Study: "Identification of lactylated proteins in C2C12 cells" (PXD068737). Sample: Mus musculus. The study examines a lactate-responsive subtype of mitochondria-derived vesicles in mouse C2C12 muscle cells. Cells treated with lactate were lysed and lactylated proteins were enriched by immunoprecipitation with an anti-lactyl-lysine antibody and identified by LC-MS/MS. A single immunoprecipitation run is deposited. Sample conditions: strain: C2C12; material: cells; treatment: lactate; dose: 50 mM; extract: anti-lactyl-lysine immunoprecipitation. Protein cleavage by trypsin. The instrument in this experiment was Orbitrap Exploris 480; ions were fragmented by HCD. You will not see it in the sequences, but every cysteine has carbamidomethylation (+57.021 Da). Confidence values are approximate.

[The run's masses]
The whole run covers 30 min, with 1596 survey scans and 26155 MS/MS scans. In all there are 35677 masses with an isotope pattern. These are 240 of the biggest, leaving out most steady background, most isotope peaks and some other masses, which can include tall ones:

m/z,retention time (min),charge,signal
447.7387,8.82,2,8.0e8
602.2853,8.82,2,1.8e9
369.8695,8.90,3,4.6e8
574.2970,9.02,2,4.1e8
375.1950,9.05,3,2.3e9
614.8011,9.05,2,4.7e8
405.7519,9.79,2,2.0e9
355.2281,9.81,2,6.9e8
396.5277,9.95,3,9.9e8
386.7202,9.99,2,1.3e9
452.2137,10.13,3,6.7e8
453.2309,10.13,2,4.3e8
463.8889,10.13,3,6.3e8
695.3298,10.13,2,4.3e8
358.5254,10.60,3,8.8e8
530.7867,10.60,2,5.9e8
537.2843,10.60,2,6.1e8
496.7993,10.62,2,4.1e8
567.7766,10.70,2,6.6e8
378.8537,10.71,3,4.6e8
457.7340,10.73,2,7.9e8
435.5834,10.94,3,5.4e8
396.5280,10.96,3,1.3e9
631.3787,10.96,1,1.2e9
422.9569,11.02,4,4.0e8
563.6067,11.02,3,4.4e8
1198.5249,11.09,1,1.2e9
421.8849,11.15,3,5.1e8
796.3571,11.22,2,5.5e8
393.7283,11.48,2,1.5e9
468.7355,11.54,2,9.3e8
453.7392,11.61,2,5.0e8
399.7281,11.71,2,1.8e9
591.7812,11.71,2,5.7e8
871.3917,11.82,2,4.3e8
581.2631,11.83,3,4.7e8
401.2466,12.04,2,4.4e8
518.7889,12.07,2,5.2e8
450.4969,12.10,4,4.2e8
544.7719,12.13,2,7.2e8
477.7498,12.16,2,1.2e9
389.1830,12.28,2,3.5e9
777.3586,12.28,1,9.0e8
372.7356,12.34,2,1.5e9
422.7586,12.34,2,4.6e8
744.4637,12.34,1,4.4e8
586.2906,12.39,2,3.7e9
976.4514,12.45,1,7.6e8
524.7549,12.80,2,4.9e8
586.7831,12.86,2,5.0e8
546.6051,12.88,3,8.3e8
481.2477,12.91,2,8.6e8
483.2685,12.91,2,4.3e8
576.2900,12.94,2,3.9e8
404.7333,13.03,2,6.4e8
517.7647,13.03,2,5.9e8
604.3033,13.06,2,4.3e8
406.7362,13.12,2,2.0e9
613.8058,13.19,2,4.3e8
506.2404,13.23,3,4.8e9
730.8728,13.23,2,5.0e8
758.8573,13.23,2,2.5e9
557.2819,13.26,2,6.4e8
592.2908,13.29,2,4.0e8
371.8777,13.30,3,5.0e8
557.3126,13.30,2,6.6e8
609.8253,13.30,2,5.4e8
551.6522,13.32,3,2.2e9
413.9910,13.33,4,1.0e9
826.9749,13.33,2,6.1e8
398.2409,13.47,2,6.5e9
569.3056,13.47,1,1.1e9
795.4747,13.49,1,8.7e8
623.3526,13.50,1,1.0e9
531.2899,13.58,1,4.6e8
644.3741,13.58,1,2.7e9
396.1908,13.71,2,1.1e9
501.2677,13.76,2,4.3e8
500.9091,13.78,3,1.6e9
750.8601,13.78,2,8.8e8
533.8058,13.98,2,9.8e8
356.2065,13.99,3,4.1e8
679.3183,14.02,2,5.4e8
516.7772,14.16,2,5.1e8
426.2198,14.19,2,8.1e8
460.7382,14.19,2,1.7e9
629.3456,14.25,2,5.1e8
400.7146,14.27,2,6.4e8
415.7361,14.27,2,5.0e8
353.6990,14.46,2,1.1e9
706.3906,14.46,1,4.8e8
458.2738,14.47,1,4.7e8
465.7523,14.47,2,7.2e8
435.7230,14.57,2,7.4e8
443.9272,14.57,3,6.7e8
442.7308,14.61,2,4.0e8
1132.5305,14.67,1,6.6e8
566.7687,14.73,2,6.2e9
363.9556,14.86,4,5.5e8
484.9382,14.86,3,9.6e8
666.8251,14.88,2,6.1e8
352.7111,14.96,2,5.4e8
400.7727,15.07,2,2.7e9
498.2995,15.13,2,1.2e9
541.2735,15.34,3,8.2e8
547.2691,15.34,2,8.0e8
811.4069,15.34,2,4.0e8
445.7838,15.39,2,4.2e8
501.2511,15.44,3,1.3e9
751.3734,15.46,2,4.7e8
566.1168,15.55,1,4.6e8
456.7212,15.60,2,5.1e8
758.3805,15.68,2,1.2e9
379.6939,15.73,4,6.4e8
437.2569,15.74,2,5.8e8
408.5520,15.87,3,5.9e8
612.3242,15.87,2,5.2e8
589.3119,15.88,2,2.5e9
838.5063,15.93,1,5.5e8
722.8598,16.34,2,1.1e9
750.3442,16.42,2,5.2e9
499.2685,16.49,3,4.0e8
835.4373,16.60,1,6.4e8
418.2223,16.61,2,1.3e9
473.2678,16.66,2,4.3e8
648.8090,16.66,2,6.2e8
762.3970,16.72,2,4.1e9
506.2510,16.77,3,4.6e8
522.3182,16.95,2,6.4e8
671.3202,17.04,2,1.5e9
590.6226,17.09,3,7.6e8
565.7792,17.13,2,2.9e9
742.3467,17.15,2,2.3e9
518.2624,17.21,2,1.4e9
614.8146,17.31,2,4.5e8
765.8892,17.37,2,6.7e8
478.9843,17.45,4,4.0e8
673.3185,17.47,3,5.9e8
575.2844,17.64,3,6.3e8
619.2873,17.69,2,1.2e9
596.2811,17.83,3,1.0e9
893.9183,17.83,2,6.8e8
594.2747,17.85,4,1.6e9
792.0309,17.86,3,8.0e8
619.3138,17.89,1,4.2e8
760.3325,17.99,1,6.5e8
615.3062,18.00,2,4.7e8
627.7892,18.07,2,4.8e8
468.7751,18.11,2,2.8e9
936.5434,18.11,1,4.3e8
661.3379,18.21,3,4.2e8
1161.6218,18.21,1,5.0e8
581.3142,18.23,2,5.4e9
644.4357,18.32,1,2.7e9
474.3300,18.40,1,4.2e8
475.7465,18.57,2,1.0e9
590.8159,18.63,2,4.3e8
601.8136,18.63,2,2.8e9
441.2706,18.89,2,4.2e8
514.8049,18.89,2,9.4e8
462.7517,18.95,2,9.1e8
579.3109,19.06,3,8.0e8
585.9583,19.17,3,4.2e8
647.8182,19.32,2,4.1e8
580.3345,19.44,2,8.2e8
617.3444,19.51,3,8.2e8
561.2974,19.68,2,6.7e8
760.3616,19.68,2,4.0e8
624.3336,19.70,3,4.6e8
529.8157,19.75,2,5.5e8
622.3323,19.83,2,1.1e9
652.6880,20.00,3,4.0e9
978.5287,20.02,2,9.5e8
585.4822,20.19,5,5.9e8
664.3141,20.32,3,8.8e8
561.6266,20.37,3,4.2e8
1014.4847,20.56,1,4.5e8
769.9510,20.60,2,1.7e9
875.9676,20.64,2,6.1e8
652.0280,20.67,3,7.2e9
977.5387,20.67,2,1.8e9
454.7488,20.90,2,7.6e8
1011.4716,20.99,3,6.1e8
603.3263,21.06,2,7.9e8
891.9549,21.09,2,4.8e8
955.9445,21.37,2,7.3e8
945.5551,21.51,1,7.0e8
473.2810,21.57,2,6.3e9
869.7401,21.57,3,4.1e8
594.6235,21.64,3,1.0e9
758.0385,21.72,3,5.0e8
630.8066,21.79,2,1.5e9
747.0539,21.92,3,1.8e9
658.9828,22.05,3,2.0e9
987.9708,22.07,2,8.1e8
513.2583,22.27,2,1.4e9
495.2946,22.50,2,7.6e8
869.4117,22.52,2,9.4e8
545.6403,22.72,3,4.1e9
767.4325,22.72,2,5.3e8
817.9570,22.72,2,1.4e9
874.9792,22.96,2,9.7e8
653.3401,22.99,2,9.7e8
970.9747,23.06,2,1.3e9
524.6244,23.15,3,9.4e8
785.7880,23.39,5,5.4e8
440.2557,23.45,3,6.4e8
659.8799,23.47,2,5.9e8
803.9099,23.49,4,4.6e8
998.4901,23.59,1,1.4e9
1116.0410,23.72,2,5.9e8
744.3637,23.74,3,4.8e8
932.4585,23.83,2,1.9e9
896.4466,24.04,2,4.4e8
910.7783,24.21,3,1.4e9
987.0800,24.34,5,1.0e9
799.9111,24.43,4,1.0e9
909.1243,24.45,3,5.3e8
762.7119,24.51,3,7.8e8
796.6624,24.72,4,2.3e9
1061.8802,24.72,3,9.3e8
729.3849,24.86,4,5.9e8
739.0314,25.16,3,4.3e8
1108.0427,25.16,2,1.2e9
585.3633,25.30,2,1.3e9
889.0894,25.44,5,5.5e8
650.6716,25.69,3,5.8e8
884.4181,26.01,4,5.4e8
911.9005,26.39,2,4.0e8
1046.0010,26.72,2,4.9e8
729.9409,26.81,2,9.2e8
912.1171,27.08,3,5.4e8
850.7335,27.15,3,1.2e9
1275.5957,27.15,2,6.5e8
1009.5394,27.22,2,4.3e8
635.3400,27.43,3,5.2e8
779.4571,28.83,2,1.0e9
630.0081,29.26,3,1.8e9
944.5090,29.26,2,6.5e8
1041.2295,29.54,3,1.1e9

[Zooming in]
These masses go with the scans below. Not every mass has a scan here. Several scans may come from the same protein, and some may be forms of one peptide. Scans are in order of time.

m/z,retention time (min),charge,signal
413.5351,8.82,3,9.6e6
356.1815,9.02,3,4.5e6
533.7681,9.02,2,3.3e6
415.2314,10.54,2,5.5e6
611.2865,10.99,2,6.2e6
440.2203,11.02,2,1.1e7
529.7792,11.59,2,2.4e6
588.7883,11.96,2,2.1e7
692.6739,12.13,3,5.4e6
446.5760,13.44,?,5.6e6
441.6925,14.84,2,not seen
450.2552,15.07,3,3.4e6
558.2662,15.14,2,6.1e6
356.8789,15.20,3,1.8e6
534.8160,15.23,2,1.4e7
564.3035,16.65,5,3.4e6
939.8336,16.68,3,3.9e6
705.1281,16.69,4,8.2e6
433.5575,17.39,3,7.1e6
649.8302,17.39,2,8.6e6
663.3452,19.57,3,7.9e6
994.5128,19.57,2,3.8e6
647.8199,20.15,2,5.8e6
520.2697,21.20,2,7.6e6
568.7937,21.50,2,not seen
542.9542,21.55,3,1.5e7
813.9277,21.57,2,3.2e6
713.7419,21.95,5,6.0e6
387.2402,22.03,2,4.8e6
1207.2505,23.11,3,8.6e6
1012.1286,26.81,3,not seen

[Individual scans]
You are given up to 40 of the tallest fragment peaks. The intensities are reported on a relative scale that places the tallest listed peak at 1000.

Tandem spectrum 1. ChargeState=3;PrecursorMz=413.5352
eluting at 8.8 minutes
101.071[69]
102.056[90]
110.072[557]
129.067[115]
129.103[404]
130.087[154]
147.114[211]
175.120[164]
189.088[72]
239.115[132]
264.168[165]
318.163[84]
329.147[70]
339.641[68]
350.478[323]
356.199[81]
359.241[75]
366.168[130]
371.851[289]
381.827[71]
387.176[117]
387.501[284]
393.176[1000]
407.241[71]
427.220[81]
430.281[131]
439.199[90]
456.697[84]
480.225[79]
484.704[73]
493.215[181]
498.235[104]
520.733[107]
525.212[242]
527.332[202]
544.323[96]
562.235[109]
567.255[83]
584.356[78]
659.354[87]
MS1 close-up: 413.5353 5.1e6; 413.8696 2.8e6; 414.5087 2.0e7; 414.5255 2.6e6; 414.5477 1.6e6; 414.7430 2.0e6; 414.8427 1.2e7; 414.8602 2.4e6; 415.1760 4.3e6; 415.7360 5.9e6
Assignments: 175.120 y1, 359.241 y3, 430.281 y4, 544.323 y6, 659.354 y7, 427.220 y9++, 239.115 b2-H2O, 562.235 b5-H2O, 101.071 a1, 102.056 imm. E, 110.072 imm. H
Best candidate: QQEGHDGGAALR (99%)

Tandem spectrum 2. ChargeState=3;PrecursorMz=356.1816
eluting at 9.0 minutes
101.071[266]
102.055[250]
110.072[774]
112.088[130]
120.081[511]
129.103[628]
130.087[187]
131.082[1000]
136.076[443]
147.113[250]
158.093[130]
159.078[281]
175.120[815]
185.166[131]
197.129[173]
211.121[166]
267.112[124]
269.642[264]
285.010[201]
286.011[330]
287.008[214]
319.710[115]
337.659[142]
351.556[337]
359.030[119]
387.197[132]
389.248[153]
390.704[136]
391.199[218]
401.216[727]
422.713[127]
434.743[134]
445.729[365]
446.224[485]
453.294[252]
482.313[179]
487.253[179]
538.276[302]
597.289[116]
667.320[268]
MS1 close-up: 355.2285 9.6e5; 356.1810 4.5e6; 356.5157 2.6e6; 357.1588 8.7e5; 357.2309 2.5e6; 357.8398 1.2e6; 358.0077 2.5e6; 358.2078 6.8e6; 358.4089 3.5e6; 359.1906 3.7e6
Assignments: 175.120 y1, 401.216 y3, 538.276 y4, 269.642 y4++, 667.320 y5, 390.704 y6++, 159.078 b2, 158.093 y1-NH3, 445.729 y7-H2O++, 446.224 y7-NH3++, 131.082 a2, 267.112 int. EH, 101.071 imm. Q, 102.055 imm. E, 110.072 imm. H, 112.088 imm. R-NH3
Best candidate: SAQLEHPER (99%)

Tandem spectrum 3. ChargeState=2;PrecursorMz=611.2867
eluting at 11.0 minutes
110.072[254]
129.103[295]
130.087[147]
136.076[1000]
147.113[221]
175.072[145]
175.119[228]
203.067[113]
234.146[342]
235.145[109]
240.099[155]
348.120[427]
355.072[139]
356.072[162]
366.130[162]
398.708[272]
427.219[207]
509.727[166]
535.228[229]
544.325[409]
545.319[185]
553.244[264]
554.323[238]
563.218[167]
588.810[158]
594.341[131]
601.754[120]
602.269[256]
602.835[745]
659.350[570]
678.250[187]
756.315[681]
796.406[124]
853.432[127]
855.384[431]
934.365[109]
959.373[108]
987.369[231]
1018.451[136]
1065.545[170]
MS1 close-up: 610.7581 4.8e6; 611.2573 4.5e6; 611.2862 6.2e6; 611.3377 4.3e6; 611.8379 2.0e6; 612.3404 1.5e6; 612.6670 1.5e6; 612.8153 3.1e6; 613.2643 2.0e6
Compared with scan 1, this peptide measures about 17.02 Da lighter. Recurring here: scan 1's y1, y6, y7 and y9++.
Assignments: 175.119 y1, 544.325 y6, 659.350 y7, 796.406 y8, 398.708 y8++, 853.432 y9, 427.219 y9++, 240.099 b2, 563.218 b5, 678.250 b6, 934.365 b10, 535.228 a5, 110.072 imm. H
Best candidate: [Gln->pyro-Glu]-QQEGHDGGAALR (99%)

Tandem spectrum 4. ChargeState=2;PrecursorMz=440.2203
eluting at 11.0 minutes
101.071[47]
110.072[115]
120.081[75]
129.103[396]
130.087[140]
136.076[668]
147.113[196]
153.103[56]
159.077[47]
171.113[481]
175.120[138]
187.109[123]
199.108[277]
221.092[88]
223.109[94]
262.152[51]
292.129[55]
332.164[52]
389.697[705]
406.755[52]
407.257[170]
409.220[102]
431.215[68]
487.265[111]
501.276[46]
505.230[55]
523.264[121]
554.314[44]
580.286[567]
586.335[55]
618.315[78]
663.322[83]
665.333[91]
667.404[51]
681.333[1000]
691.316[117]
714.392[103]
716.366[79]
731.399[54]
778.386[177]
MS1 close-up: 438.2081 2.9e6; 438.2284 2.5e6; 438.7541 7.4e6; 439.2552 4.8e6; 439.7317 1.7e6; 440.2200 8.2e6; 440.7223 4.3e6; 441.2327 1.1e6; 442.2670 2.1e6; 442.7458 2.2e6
Assignments: 175.120 y1, 262.152 y2, 409.220 y3, 523.264 y4, 580.286 y5, 681.333 y6, 778.386 y7, 389.697 y7++, 199.108 b2, 663.322 y6-H2O, 332.164 y6-H2O++, 171.113 a2, 431.215 precursor-H2O++, 159.077 int. TG, 120.081 imm. F
Best candidate: TPTGNFSR (99%)

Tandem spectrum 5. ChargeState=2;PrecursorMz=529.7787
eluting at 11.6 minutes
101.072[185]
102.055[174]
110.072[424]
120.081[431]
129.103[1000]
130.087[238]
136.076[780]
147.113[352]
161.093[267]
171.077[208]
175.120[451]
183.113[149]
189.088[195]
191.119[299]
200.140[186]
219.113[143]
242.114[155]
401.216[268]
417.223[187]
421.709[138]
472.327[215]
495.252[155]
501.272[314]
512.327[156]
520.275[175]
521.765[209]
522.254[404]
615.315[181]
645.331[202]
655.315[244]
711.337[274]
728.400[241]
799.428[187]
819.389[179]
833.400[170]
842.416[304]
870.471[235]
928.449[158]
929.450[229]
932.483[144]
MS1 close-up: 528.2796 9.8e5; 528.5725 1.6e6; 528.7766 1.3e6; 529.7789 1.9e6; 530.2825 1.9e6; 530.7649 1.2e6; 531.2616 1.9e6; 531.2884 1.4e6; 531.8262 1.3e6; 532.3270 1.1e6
Assignments: 147.113 y1, 501.272 y4, 615.315 y5, 728.400 y6, 799.428 y7, 870.471 y8, 189.088 b2, 129.103 y1-H2O, 130.087 y1-NH3, 171.077 b2-H2O, 242.114 b3-H2O, 161.093 a2, 101.072 imm. Q, 102.055 imm. E
Best candidate: TSAALNPEQK (99%)

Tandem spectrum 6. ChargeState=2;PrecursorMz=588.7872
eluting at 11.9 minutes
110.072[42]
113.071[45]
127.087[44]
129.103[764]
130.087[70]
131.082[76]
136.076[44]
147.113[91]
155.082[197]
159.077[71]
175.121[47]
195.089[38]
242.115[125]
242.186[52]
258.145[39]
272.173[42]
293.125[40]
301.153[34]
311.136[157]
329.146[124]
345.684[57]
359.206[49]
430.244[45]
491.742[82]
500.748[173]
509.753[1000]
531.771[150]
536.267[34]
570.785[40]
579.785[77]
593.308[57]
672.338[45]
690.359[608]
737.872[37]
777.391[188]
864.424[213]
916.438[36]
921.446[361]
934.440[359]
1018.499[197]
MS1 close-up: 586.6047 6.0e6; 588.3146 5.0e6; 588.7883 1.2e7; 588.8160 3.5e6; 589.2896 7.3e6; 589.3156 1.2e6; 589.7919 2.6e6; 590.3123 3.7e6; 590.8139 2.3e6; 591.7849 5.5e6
Assignments: 175.121 y1, 272.173 y2, 359.206 y3, 430.244 y4, 593.308 y5, 690.359 y6, 345.684 y6++, 777.391 y7, 864.424 y8, 921.446 y9, 1018.499 y10, 509.753 y10++, 159.077 b2, 500.748 y10-H2O++, 131.082 a2, 579.785 precursor-H2O++, 127.087 int. PG-CO, 155.082 int. PG, 242.115 int. PGS, 329.146 int. PGSS, 136.076 imm. Y
Best candidate: GTPGSSPYASPR (99%)

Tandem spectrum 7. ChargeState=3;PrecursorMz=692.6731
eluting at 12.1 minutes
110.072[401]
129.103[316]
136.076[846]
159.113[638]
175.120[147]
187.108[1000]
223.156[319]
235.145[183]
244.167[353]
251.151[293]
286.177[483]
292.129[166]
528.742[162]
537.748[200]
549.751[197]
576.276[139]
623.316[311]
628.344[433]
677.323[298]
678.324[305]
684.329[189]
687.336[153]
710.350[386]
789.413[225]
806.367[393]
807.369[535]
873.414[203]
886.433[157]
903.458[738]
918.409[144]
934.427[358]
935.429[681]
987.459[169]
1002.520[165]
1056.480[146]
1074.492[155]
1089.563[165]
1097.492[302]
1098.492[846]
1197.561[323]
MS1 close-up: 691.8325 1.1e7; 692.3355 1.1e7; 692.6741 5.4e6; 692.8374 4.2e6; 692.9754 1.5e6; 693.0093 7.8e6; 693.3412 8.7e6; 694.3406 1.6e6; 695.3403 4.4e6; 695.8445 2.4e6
Assignments: 244.167 y2, 789.413 y7, 903.458 y8, 1002.520 y9, 1089.563 y10, 251.151 b2, 623.316 b6, 710.350 b7, 873.414 b8, 987.459 b9, 1074.492 b10, 537.748 b10++, 129.103 y1-H2O, 886.433 y8-NH3, 1056.480 b10-H2O, 528.742 b10-H2O++, 223.156 a2, 110.072 imm. H, 136.076 imm. Y
Best candidate: HIN[Deamidated]GTVSYNSVNTDNSKPK (95%)

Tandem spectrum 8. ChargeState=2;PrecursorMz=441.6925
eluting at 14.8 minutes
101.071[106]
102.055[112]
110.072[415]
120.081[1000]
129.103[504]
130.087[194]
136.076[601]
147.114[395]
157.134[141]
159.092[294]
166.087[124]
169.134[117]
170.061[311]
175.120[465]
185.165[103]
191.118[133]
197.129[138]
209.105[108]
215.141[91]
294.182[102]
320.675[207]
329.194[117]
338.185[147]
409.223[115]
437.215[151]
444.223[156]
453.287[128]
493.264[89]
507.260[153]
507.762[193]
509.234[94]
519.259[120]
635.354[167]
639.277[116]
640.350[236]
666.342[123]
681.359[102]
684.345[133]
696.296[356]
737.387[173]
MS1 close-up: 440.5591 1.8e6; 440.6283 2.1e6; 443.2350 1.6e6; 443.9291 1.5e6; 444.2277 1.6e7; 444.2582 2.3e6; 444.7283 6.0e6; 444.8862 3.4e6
Assignments: 175.120 y1, 437.215 y3, 639.277 y5, 696.296 y6, 120.081 imm. F, 159.092 imm. W
Best candidate: WGSDFDR (95%)

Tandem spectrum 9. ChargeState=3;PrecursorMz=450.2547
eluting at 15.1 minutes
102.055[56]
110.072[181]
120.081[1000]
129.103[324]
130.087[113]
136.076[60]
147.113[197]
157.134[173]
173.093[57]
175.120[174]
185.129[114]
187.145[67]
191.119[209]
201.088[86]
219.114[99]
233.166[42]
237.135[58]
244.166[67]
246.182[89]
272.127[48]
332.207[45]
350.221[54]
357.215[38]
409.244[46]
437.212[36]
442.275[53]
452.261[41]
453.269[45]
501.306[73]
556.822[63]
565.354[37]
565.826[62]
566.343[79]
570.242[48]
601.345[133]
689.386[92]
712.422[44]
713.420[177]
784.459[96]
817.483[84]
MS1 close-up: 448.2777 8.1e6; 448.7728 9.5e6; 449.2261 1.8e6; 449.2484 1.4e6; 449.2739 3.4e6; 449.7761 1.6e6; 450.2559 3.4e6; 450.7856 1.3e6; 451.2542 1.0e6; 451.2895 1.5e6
Assignments: 147.113 y1, 246.182 y2, 689.386 y6, 817.483 y7, 409.244 y7++, 501.306 y9++, 565.826 y10++, 601.345 y11++, 219.114 b2, 129.103 y1-H2O, 130.087 y1-NH3, 556.822 y10-H2O++, 191.119 a2, 157.134 int. AL-CO, 173.093 int. AE-CO, 185.129 int. AL, 201.088 int. AE, 272.127 int. AEA, 102.055 imm. E, 120.081 imm. F
Best candidate: FAEALKENTVVK (99%)

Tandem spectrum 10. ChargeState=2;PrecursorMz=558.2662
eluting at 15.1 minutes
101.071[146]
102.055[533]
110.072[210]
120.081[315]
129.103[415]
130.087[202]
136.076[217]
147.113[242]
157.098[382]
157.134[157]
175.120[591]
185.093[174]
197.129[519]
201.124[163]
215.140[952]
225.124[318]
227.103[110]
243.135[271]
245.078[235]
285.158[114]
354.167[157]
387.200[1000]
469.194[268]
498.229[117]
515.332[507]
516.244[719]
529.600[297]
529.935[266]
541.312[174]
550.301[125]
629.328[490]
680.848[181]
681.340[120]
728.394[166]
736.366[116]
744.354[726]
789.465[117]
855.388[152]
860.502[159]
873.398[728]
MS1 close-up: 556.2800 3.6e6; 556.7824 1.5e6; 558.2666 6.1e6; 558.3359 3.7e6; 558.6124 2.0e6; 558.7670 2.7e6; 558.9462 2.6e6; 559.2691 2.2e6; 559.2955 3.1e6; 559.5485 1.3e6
Assignments: 175.120 y1, 387.200 y3, 516.244 y4, 629.328 y5, 744.354 y6, 873.398 y7, 243.135 b2, 498.229 y4-H2O, 855.388 y7-H2O, 225.124 b2-H2O, 354.167 b3-H2O, 469.194 b4-H2O, 102.055 a1, 215.140 a2, 227.103 int. EP, 245.078 int. ED
Best candidate: ELEDIEPDR (99%)

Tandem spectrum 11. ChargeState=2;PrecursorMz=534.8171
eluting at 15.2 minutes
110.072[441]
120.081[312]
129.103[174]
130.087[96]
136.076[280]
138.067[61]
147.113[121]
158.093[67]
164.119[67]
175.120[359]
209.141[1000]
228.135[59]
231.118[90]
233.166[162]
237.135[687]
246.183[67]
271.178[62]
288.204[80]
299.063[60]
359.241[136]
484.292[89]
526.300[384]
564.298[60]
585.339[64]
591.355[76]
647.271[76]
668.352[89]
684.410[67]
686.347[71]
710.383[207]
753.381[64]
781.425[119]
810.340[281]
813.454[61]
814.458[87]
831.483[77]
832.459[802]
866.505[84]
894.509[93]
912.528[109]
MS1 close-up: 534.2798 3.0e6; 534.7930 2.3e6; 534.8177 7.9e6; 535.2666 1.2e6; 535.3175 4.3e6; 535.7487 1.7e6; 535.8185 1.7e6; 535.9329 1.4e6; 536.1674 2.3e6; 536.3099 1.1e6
Assignments: 175.120 y1, 288.204 y2, 359.241 y3, 585.339 y5, 684.410 y6, 813.454 y7, 912.528 y8, 484.292 b4, 710.383 b6, 781.425 b7, 894.509 b8, 158.093 y1-NH3, 271.178 y2-NH3, 526.300 precursor-NH3++
Best candidate: RVEVPEALR (90%)

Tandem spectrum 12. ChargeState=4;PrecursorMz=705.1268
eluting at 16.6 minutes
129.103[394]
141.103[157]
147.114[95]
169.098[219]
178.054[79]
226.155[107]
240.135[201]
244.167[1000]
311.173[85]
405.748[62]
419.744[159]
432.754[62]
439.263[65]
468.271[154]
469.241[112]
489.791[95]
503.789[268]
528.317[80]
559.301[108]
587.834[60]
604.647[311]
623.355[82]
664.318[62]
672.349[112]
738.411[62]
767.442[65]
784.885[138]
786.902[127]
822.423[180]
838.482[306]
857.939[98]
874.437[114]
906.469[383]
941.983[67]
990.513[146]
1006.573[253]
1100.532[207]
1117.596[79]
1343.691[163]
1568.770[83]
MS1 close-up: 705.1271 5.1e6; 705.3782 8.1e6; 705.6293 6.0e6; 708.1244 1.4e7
Assignments: 147.114 y1, 244.167 y2, 1117.596 y10, 559.301 y10++, 1343.691 y12, 672.349 y12++, 786.902 y15++, 822.423 y16++, 857.939 y17++, 906.469 y18++, 604.647 y18+++, 941.983 y19++, 990.513 y20++, 528.317 b5, 767.442 b8, 838.482 b9, 419.744 b9++, 468.271 b10++, 1006.573 b11, 503.789 b11++, 587.834 b13++, 623.355 b14++, 129.103 y1-H2O, 226.155 y2-H2O, 240.135 b2-H2O, 311.173 b3-H2O, 141.103 int. PA-CO, 169.098 int. PA, 469.241 int. PAASAA
Best candidate: KEAAKPAAAPAPAASAAPEPLKDSAFDPK (90%)

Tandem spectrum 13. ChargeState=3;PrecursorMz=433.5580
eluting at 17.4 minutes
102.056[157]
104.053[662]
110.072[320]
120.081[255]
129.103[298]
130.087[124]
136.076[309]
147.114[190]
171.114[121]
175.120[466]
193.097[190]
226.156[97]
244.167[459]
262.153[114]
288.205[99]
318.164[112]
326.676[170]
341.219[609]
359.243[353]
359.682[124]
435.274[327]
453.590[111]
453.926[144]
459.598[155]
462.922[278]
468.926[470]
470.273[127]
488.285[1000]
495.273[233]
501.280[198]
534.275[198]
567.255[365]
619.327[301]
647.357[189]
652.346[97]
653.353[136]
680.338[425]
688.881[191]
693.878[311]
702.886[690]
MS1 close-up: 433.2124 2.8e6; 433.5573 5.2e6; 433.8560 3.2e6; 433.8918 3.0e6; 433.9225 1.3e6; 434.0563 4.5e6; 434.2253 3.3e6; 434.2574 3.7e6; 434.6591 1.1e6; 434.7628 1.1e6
Assignments: 175.120 y1, 288.205 y2, 359.243 y3, 488.285 y4, 619.327 y5, 567.255 b5, 680.338 b6, 470.273 y4-H2O, 652.346 a6, 102.056 imm. E, 104.053 imm. M, 110.072 imm. H
Best candidate: SVHENLMEAIR (99%)

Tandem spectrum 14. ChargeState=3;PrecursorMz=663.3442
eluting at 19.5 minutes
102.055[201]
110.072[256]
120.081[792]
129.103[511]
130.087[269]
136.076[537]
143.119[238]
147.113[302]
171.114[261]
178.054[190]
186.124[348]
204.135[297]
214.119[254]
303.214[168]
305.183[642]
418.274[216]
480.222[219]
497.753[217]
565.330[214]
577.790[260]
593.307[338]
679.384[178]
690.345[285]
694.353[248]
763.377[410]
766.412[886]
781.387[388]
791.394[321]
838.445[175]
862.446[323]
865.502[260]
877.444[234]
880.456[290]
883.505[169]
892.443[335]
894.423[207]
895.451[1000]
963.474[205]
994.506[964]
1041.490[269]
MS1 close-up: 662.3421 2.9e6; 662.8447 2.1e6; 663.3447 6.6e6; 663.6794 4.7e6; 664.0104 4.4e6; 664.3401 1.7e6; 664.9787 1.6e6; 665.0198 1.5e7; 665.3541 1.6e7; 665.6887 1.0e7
Assignments: 147.113 y1, 204.135 y2, 305.183 y3, 679.384 y6, 766.412 y7, 895.451 y8, 214.119 b2, 480.222 b4, 593.307 b5, 694.353 b6, 781.387 b7, 880.456 b8, 994.506 b9, 497.753 b9++, 129.103 y1-H2O, 130.087 y1-NH3, 877.444 y8-H2O, 763.377 b7-H2O, 862.446 b8-H2O, 186.124 a2, 102.055 imm. E, 110.072 imm. H, 120.081 imm. F
Best candidate: VNEHITSVNVESNFITGK (99%)

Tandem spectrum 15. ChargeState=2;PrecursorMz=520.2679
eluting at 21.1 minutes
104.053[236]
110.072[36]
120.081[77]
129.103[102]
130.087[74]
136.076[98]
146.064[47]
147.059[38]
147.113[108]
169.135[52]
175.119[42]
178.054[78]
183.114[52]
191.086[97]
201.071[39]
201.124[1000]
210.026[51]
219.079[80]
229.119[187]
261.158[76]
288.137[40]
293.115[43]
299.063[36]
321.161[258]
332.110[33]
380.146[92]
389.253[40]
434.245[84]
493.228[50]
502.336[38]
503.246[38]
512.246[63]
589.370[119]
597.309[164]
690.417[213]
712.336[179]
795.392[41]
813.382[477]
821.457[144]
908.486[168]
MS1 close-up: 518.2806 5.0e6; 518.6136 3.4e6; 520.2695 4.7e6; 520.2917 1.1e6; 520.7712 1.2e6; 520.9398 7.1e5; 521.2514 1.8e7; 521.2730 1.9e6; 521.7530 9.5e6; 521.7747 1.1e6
Assignments: 175.119 y1, 389.253 y3, 502.336 y4, 589.370 y5, 690.417 y6, 821.457 y7, 908.486 y8, 219.079 b2, 201.071 b2-H2O, 332.110 b3-H2O, 191.086 a2, 104.053 imm. M
Best candidate: MSMTSILTR (99%)

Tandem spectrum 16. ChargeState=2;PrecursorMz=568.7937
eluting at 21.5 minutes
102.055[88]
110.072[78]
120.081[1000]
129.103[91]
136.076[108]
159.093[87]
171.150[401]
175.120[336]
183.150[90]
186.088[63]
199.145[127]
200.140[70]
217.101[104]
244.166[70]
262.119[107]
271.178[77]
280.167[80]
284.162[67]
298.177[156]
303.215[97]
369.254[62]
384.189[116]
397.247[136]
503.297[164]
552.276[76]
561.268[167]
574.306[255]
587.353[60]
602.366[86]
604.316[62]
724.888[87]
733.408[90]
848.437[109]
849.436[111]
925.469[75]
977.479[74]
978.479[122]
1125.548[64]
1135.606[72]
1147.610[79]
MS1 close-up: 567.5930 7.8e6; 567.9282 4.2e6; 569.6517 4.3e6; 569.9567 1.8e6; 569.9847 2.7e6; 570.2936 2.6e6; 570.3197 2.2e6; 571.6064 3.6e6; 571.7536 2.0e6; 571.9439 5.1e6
Assignments: none made
Best candidate: unidentified

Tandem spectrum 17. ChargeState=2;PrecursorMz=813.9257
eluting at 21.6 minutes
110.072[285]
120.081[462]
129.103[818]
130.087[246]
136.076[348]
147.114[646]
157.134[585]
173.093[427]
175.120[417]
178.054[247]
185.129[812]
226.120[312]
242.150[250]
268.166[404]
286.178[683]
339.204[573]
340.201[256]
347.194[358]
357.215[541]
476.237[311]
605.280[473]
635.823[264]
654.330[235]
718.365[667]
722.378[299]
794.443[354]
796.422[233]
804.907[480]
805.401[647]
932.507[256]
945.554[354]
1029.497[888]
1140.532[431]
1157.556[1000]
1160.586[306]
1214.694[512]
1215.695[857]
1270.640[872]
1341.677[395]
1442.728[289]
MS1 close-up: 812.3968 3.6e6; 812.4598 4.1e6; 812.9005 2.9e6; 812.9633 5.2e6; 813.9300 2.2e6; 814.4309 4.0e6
Assignments: 175.120 y1, 1270.640 y9, 635.823 y9++, 1341.677 y10, 1442.728 y11, 185.129 b2, 286.178 b3, 357.215 b4, 268.166 b3-H2O, 339.204 b4-H2O, 718.365 b12-NH3++, 157.134 a2, 173.093 int. TA, 242.150 int. LQ, 120.081 imm. F, 136.076 imm. Y
Best candidate: ALTAEVYFLQCRR (90%)

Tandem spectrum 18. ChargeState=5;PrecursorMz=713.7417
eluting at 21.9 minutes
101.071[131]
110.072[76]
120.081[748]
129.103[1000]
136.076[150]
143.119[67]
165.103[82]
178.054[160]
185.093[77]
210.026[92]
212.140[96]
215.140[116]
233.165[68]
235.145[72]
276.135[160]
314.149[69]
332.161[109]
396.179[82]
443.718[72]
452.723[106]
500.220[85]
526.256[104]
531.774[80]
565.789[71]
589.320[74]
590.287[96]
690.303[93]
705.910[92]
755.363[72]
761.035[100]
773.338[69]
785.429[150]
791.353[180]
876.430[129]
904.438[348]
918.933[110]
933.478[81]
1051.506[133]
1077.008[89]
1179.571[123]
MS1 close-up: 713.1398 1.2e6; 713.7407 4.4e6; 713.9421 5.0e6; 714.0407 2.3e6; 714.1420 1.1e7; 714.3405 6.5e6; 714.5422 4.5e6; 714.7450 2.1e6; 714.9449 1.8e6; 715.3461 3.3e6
Assignments: 690.303 b5, 791.353 b6, 396.179 b6++, 904.438 b7, 452.723 b7++, 1051.506 b8, 526.256 b8++, 1179.571 b9, 590.287 b9++, 129.103 y1-H2O, 773.338 b6-H2O, 443.718 b7-H2O++, 314.149 int. PSF-H2O, 332.161 int. PSF, 101.071 imm. Q, 110.072 imm. H, 120.081 imm. F
Best candidate: FRCPETLFQPSFLGMESCGIHETTFNSIMK (40%); other (60%)

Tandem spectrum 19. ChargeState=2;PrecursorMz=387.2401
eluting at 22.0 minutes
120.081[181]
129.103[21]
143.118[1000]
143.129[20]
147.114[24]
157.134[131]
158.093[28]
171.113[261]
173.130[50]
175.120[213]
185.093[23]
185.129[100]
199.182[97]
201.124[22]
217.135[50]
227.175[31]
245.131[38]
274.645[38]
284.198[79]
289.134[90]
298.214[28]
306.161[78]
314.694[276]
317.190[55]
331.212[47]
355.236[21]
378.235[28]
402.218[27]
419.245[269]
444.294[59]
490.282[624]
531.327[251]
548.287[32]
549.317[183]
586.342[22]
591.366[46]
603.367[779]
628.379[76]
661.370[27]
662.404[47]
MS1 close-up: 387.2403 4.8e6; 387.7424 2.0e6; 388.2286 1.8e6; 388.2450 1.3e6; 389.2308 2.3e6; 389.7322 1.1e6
Assignments: 175.120 y1, 306.161 y2, 419.245 y3, 490.282 y4, 603.367 y5, 171.113 b2, 284.198 b3, 355.236 b4, 158.093 y1-NH3, 289.134 y2-NH3, 402.218 y3-NH3, 586.342 y5-NH3, 143.118 a2, 378.235 precursor-H2O++, 157.134 int. LA-CO, 185.129 int. LA, 199.182 int. IL-CO, 227.175 int. IL, 245.131 int. IM, 298.214 int. ILA
Best candidate: GILAIMR (99%)

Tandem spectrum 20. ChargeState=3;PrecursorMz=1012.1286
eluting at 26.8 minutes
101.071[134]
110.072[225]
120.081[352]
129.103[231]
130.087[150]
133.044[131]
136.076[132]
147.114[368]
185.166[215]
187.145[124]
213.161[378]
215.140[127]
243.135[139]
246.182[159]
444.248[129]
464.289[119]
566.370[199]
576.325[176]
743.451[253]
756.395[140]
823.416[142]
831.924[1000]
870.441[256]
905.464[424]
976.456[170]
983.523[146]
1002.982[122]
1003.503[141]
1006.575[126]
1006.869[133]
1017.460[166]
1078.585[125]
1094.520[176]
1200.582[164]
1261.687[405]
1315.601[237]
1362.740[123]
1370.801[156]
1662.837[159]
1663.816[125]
Assignments: 147.114 y1, 246.182 y2, 464.289 y4, 756.395 y6, 870.441 y7, 983.523 y8, 1200.582 y10, 1315.601 y11, 1017.460 b9, 129.103 y1-H2O, 130.087 y1-NH3, 101.071 imm. Q, 120.081 imm. F, 133.044 imm. C(cam), 136.076 imm. Y
Best candidate: MSEAEVEQLLSGQEDAN[Deamidated]GCINYEAFVK selected as M+2 (90%)

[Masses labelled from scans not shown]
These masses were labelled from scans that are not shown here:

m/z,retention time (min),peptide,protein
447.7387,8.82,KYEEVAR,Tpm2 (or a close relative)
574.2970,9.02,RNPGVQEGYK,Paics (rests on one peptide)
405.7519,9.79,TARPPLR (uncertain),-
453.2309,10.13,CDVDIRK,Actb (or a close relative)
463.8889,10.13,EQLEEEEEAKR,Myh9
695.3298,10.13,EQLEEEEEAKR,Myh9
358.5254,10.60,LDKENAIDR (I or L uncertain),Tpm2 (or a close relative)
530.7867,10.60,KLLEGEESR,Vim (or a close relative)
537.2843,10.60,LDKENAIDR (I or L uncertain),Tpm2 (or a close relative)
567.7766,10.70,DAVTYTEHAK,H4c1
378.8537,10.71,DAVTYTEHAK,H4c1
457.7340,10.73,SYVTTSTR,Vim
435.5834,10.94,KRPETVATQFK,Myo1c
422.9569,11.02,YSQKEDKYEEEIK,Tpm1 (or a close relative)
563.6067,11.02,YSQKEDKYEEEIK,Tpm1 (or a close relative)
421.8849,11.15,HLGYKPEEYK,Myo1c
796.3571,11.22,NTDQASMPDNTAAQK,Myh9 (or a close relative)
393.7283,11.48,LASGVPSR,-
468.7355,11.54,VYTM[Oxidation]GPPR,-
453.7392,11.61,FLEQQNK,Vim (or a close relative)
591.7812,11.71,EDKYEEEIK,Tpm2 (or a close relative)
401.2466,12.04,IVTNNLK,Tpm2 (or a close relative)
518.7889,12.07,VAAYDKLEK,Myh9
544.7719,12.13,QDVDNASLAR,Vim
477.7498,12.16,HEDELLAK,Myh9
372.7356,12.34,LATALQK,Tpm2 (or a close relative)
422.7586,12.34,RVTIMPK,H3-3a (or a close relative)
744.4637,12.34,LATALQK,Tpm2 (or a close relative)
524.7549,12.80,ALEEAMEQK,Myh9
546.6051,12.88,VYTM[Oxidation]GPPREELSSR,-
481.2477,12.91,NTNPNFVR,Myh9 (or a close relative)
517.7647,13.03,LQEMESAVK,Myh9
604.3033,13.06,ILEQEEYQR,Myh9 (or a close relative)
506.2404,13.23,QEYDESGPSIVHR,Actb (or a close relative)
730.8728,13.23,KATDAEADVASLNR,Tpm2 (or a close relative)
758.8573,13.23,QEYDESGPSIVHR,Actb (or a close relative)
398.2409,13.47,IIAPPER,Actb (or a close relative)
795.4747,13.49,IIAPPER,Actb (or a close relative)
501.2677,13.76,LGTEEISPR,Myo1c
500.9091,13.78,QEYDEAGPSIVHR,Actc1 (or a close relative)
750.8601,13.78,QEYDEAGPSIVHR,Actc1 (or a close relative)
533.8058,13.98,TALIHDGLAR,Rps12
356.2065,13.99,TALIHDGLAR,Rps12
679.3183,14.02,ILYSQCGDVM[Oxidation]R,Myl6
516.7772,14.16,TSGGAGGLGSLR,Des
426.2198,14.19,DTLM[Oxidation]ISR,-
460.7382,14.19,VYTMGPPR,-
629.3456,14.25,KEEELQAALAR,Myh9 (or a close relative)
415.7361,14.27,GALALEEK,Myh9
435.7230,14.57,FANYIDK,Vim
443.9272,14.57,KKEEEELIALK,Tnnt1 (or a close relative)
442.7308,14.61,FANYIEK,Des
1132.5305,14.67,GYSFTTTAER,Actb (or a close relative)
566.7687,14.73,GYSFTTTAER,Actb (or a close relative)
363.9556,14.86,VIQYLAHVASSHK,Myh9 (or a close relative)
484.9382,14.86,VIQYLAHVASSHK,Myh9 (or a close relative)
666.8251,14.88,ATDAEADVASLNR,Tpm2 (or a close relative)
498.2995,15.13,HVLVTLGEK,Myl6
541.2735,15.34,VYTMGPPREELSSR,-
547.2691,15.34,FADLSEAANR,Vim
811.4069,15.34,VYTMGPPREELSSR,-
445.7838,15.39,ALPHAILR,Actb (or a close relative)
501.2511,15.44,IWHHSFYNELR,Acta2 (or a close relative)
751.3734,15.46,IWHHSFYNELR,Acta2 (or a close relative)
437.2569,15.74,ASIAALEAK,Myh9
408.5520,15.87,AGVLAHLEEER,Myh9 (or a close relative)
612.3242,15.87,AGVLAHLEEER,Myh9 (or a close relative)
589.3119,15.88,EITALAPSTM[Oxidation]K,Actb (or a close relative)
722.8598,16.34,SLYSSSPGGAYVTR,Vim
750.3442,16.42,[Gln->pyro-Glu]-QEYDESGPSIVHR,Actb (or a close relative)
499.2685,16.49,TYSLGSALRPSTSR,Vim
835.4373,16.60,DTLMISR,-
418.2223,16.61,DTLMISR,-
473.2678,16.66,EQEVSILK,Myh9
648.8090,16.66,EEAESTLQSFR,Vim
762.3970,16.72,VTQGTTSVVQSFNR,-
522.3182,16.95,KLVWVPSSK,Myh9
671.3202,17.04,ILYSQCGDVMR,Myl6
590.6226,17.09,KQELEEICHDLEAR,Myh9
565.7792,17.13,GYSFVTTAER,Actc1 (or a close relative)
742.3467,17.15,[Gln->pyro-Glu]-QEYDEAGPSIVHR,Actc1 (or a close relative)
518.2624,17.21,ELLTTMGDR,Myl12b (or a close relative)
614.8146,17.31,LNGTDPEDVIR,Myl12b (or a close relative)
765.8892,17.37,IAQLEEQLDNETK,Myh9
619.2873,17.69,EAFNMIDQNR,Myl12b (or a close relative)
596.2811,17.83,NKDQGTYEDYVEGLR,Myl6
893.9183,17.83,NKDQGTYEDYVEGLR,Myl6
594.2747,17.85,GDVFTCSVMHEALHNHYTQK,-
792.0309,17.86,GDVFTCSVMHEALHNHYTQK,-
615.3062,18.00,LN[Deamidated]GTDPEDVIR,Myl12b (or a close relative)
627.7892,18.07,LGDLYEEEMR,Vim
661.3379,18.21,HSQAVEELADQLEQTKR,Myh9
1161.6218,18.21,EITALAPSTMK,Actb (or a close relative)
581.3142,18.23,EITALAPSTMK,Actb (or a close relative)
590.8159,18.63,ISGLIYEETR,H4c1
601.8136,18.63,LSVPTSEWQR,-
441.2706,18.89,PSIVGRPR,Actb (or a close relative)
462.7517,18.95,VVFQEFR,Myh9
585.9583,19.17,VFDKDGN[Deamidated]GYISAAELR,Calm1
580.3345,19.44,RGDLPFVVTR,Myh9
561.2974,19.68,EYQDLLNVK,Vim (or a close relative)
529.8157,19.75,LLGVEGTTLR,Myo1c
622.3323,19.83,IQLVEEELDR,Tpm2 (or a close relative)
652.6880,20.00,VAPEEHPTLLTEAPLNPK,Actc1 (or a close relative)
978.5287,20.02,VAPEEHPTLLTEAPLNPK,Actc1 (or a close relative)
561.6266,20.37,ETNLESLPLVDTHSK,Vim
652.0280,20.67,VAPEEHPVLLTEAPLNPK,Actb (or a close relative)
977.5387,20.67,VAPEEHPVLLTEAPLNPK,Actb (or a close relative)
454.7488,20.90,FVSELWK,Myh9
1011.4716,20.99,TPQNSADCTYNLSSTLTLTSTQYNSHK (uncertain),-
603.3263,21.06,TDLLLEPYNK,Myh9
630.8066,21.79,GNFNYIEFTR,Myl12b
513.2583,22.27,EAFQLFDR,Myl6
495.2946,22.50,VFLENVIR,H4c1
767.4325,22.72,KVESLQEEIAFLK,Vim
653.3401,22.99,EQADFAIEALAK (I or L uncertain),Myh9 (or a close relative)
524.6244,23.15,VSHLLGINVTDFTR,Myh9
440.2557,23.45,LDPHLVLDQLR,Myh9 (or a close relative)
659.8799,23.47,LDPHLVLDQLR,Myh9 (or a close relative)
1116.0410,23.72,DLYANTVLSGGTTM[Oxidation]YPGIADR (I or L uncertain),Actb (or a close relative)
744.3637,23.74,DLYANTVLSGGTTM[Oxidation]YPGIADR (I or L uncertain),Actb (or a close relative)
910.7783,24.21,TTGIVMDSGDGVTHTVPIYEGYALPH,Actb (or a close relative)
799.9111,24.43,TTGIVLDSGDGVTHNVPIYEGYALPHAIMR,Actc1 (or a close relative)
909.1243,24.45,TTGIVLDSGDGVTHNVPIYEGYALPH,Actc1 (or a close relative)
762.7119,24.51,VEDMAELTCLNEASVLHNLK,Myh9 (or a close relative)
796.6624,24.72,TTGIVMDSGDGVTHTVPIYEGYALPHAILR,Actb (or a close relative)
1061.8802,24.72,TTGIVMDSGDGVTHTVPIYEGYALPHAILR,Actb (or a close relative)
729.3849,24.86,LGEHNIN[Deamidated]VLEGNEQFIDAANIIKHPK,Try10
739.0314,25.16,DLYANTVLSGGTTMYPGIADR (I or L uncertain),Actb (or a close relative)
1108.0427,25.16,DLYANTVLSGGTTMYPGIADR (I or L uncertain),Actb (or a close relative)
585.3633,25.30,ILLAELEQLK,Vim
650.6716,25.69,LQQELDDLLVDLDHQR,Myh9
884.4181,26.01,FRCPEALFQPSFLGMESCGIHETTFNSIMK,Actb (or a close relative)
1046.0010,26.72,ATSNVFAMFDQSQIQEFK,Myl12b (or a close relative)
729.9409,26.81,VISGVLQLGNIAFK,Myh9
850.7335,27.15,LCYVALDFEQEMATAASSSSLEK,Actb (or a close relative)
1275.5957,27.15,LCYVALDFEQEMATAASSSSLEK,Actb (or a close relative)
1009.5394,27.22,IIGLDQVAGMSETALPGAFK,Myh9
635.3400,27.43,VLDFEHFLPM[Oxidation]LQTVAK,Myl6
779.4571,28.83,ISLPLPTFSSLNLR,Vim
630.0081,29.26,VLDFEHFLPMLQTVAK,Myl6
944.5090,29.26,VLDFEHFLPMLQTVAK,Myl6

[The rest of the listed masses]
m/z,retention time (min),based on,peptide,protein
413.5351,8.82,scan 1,QQEGHDGGAALR,Lmod2
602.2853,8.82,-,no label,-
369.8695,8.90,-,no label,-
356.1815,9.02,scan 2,SAQLEHPER,Myo18a
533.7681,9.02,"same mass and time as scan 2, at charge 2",SAQLEHPER,Myo18a
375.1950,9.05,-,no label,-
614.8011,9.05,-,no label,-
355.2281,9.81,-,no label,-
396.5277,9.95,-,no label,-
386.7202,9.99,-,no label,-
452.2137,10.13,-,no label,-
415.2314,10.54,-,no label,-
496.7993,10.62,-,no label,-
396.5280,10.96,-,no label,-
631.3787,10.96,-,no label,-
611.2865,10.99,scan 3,[Gln->pyro-Glu]-QQEGHDGGAALR,Lmod2
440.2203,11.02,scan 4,TPTGNFSR,Lmod2
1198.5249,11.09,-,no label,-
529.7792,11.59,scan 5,TSAALNPEQK,Ascc2
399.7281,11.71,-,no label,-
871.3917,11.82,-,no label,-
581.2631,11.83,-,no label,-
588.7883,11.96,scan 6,GTPGSSPYASPR,Lmod2
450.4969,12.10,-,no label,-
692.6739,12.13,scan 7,HIN[Deamidated]GTVSYNSVNTDNSKPK,Lmod2
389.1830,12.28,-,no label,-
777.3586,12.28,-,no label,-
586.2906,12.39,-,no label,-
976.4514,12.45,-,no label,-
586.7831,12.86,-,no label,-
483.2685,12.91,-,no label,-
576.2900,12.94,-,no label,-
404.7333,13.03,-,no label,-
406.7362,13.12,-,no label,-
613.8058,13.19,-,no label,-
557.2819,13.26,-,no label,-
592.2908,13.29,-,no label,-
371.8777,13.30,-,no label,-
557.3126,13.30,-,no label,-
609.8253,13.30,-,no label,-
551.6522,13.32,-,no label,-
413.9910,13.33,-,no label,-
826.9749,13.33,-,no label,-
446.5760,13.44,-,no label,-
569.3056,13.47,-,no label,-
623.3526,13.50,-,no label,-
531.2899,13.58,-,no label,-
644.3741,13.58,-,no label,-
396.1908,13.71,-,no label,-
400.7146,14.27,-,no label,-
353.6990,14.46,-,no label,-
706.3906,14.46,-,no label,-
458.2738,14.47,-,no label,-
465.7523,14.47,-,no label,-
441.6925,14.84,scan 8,WGSDFDR,Myo18a
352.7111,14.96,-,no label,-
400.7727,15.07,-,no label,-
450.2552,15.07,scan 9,FAEALKENTVVK,Lmod2
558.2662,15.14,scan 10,ELEDIEPDR,Lmod2
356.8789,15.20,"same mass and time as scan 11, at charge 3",RVEVPEALR,Lmod2
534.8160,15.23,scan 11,RVEVPEALR,Lmod2
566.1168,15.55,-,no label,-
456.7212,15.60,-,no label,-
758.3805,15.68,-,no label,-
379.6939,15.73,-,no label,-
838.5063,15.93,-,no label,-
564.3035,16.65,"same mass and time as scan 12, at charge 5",KEAAKPAAAPAPAASAAPEPLKDSAFDPK,Myl4
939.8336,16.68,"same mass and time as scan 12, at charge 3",KEAAKPAAAPAPAASAAPEPLKDSAFDPK,Myl4
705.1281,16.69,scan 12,KEAAKPAAAPAPAASAAPEPLKDSAFDPK,Myl4
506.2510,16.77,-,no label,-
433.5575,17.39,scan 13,SVHENLMEAIR,Lmod2
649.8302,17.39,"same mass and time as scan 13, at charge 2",SVHENLMEAIR,Lmod2
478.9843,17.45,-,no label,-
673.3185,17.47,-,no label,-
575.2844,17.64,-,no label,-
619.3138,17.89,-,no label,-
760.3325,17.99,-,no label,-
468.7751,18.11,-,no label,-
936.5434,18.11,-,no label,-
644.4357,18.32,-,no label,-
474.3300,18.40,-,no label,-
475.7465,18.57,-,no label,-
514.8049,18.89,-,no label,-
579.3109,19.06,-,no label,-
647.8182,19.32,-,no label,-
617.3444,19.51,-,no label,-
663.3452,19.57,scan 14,VNEHITSVNVESNFITGK,Lmod2
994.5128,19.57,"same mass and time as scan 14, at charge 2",VNEHITSVNVESNFITGK,Lmod2
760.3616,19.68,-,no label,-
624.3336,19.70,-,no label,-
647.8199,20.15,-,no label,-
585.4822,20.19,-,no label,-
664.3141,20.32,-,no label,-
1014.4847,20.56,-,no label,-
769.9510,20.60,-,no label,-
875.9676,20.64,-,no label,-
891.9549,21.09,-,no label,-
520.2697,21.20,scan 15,MSMTSILTR,Lmod2
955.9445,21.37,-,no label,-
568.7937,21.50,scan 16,no label,-
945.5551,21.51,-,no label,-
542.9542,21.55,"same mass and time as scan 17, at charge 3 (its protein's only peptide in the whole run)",ALTAEVYFLQCRR,Dzip3 (rests on one peptide)
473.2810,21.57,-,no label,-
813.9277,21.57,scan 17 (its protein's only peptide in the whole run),ALTAEVYFLQCRR,Dzip3 (rests on one peptide)
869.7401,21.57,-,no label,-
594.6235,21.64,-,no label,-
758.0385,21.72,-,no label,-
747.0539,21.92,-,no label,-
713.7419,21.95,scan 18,FRCPETLFQPSFLGMESCGIHETTFNSIMK (only a guess),-
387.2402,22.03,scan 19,GILAIMR,Lmod2
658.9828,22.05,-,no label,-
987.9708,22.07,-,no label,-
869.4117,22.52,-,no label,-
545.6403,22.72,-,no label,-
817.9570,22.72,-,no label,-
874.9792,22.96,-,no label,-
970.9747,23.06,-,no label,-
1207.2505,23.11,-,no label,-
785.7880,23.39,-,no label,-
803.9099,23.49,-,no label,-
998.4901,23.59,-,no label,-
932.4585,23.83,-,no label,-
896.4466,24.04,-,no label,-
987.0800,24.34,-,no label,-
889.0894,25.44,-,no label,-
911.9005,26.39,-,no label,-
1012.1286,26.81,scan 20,MSEAEVEQLLSGQEDAN[Deamidated]GCINYEAFVK selected as M+2,Myl4
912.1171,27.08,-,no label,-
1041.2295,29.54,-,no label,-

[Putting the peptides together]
- Scans 1, 3, 4, 6, 7, 9, 10, 11, 13, 14, 15 and 19: 11 peptides of Leiomodin-2 (Lmod2, Q3UHZ5). These scans cover residues 36-44, 59-66, 150-168, 239-250, 273-297, 349-357, 372-383, 390-401, 523-533 and 542-550 of its 550 residues.
- Scans 2 and 8: 2 peptides of Unconventional myosin-XVIIIa (Myo18a, A0A4Y5WWJ7). These scans cover residues 2078-2084 and 2261-2269 of its 2409 residues.
- Scans 12 and 20: 2 peptides of Myosin light chain 4 (Myl4, P09541). These scans cover residues 10-38 and 162-188 of its 193 residues.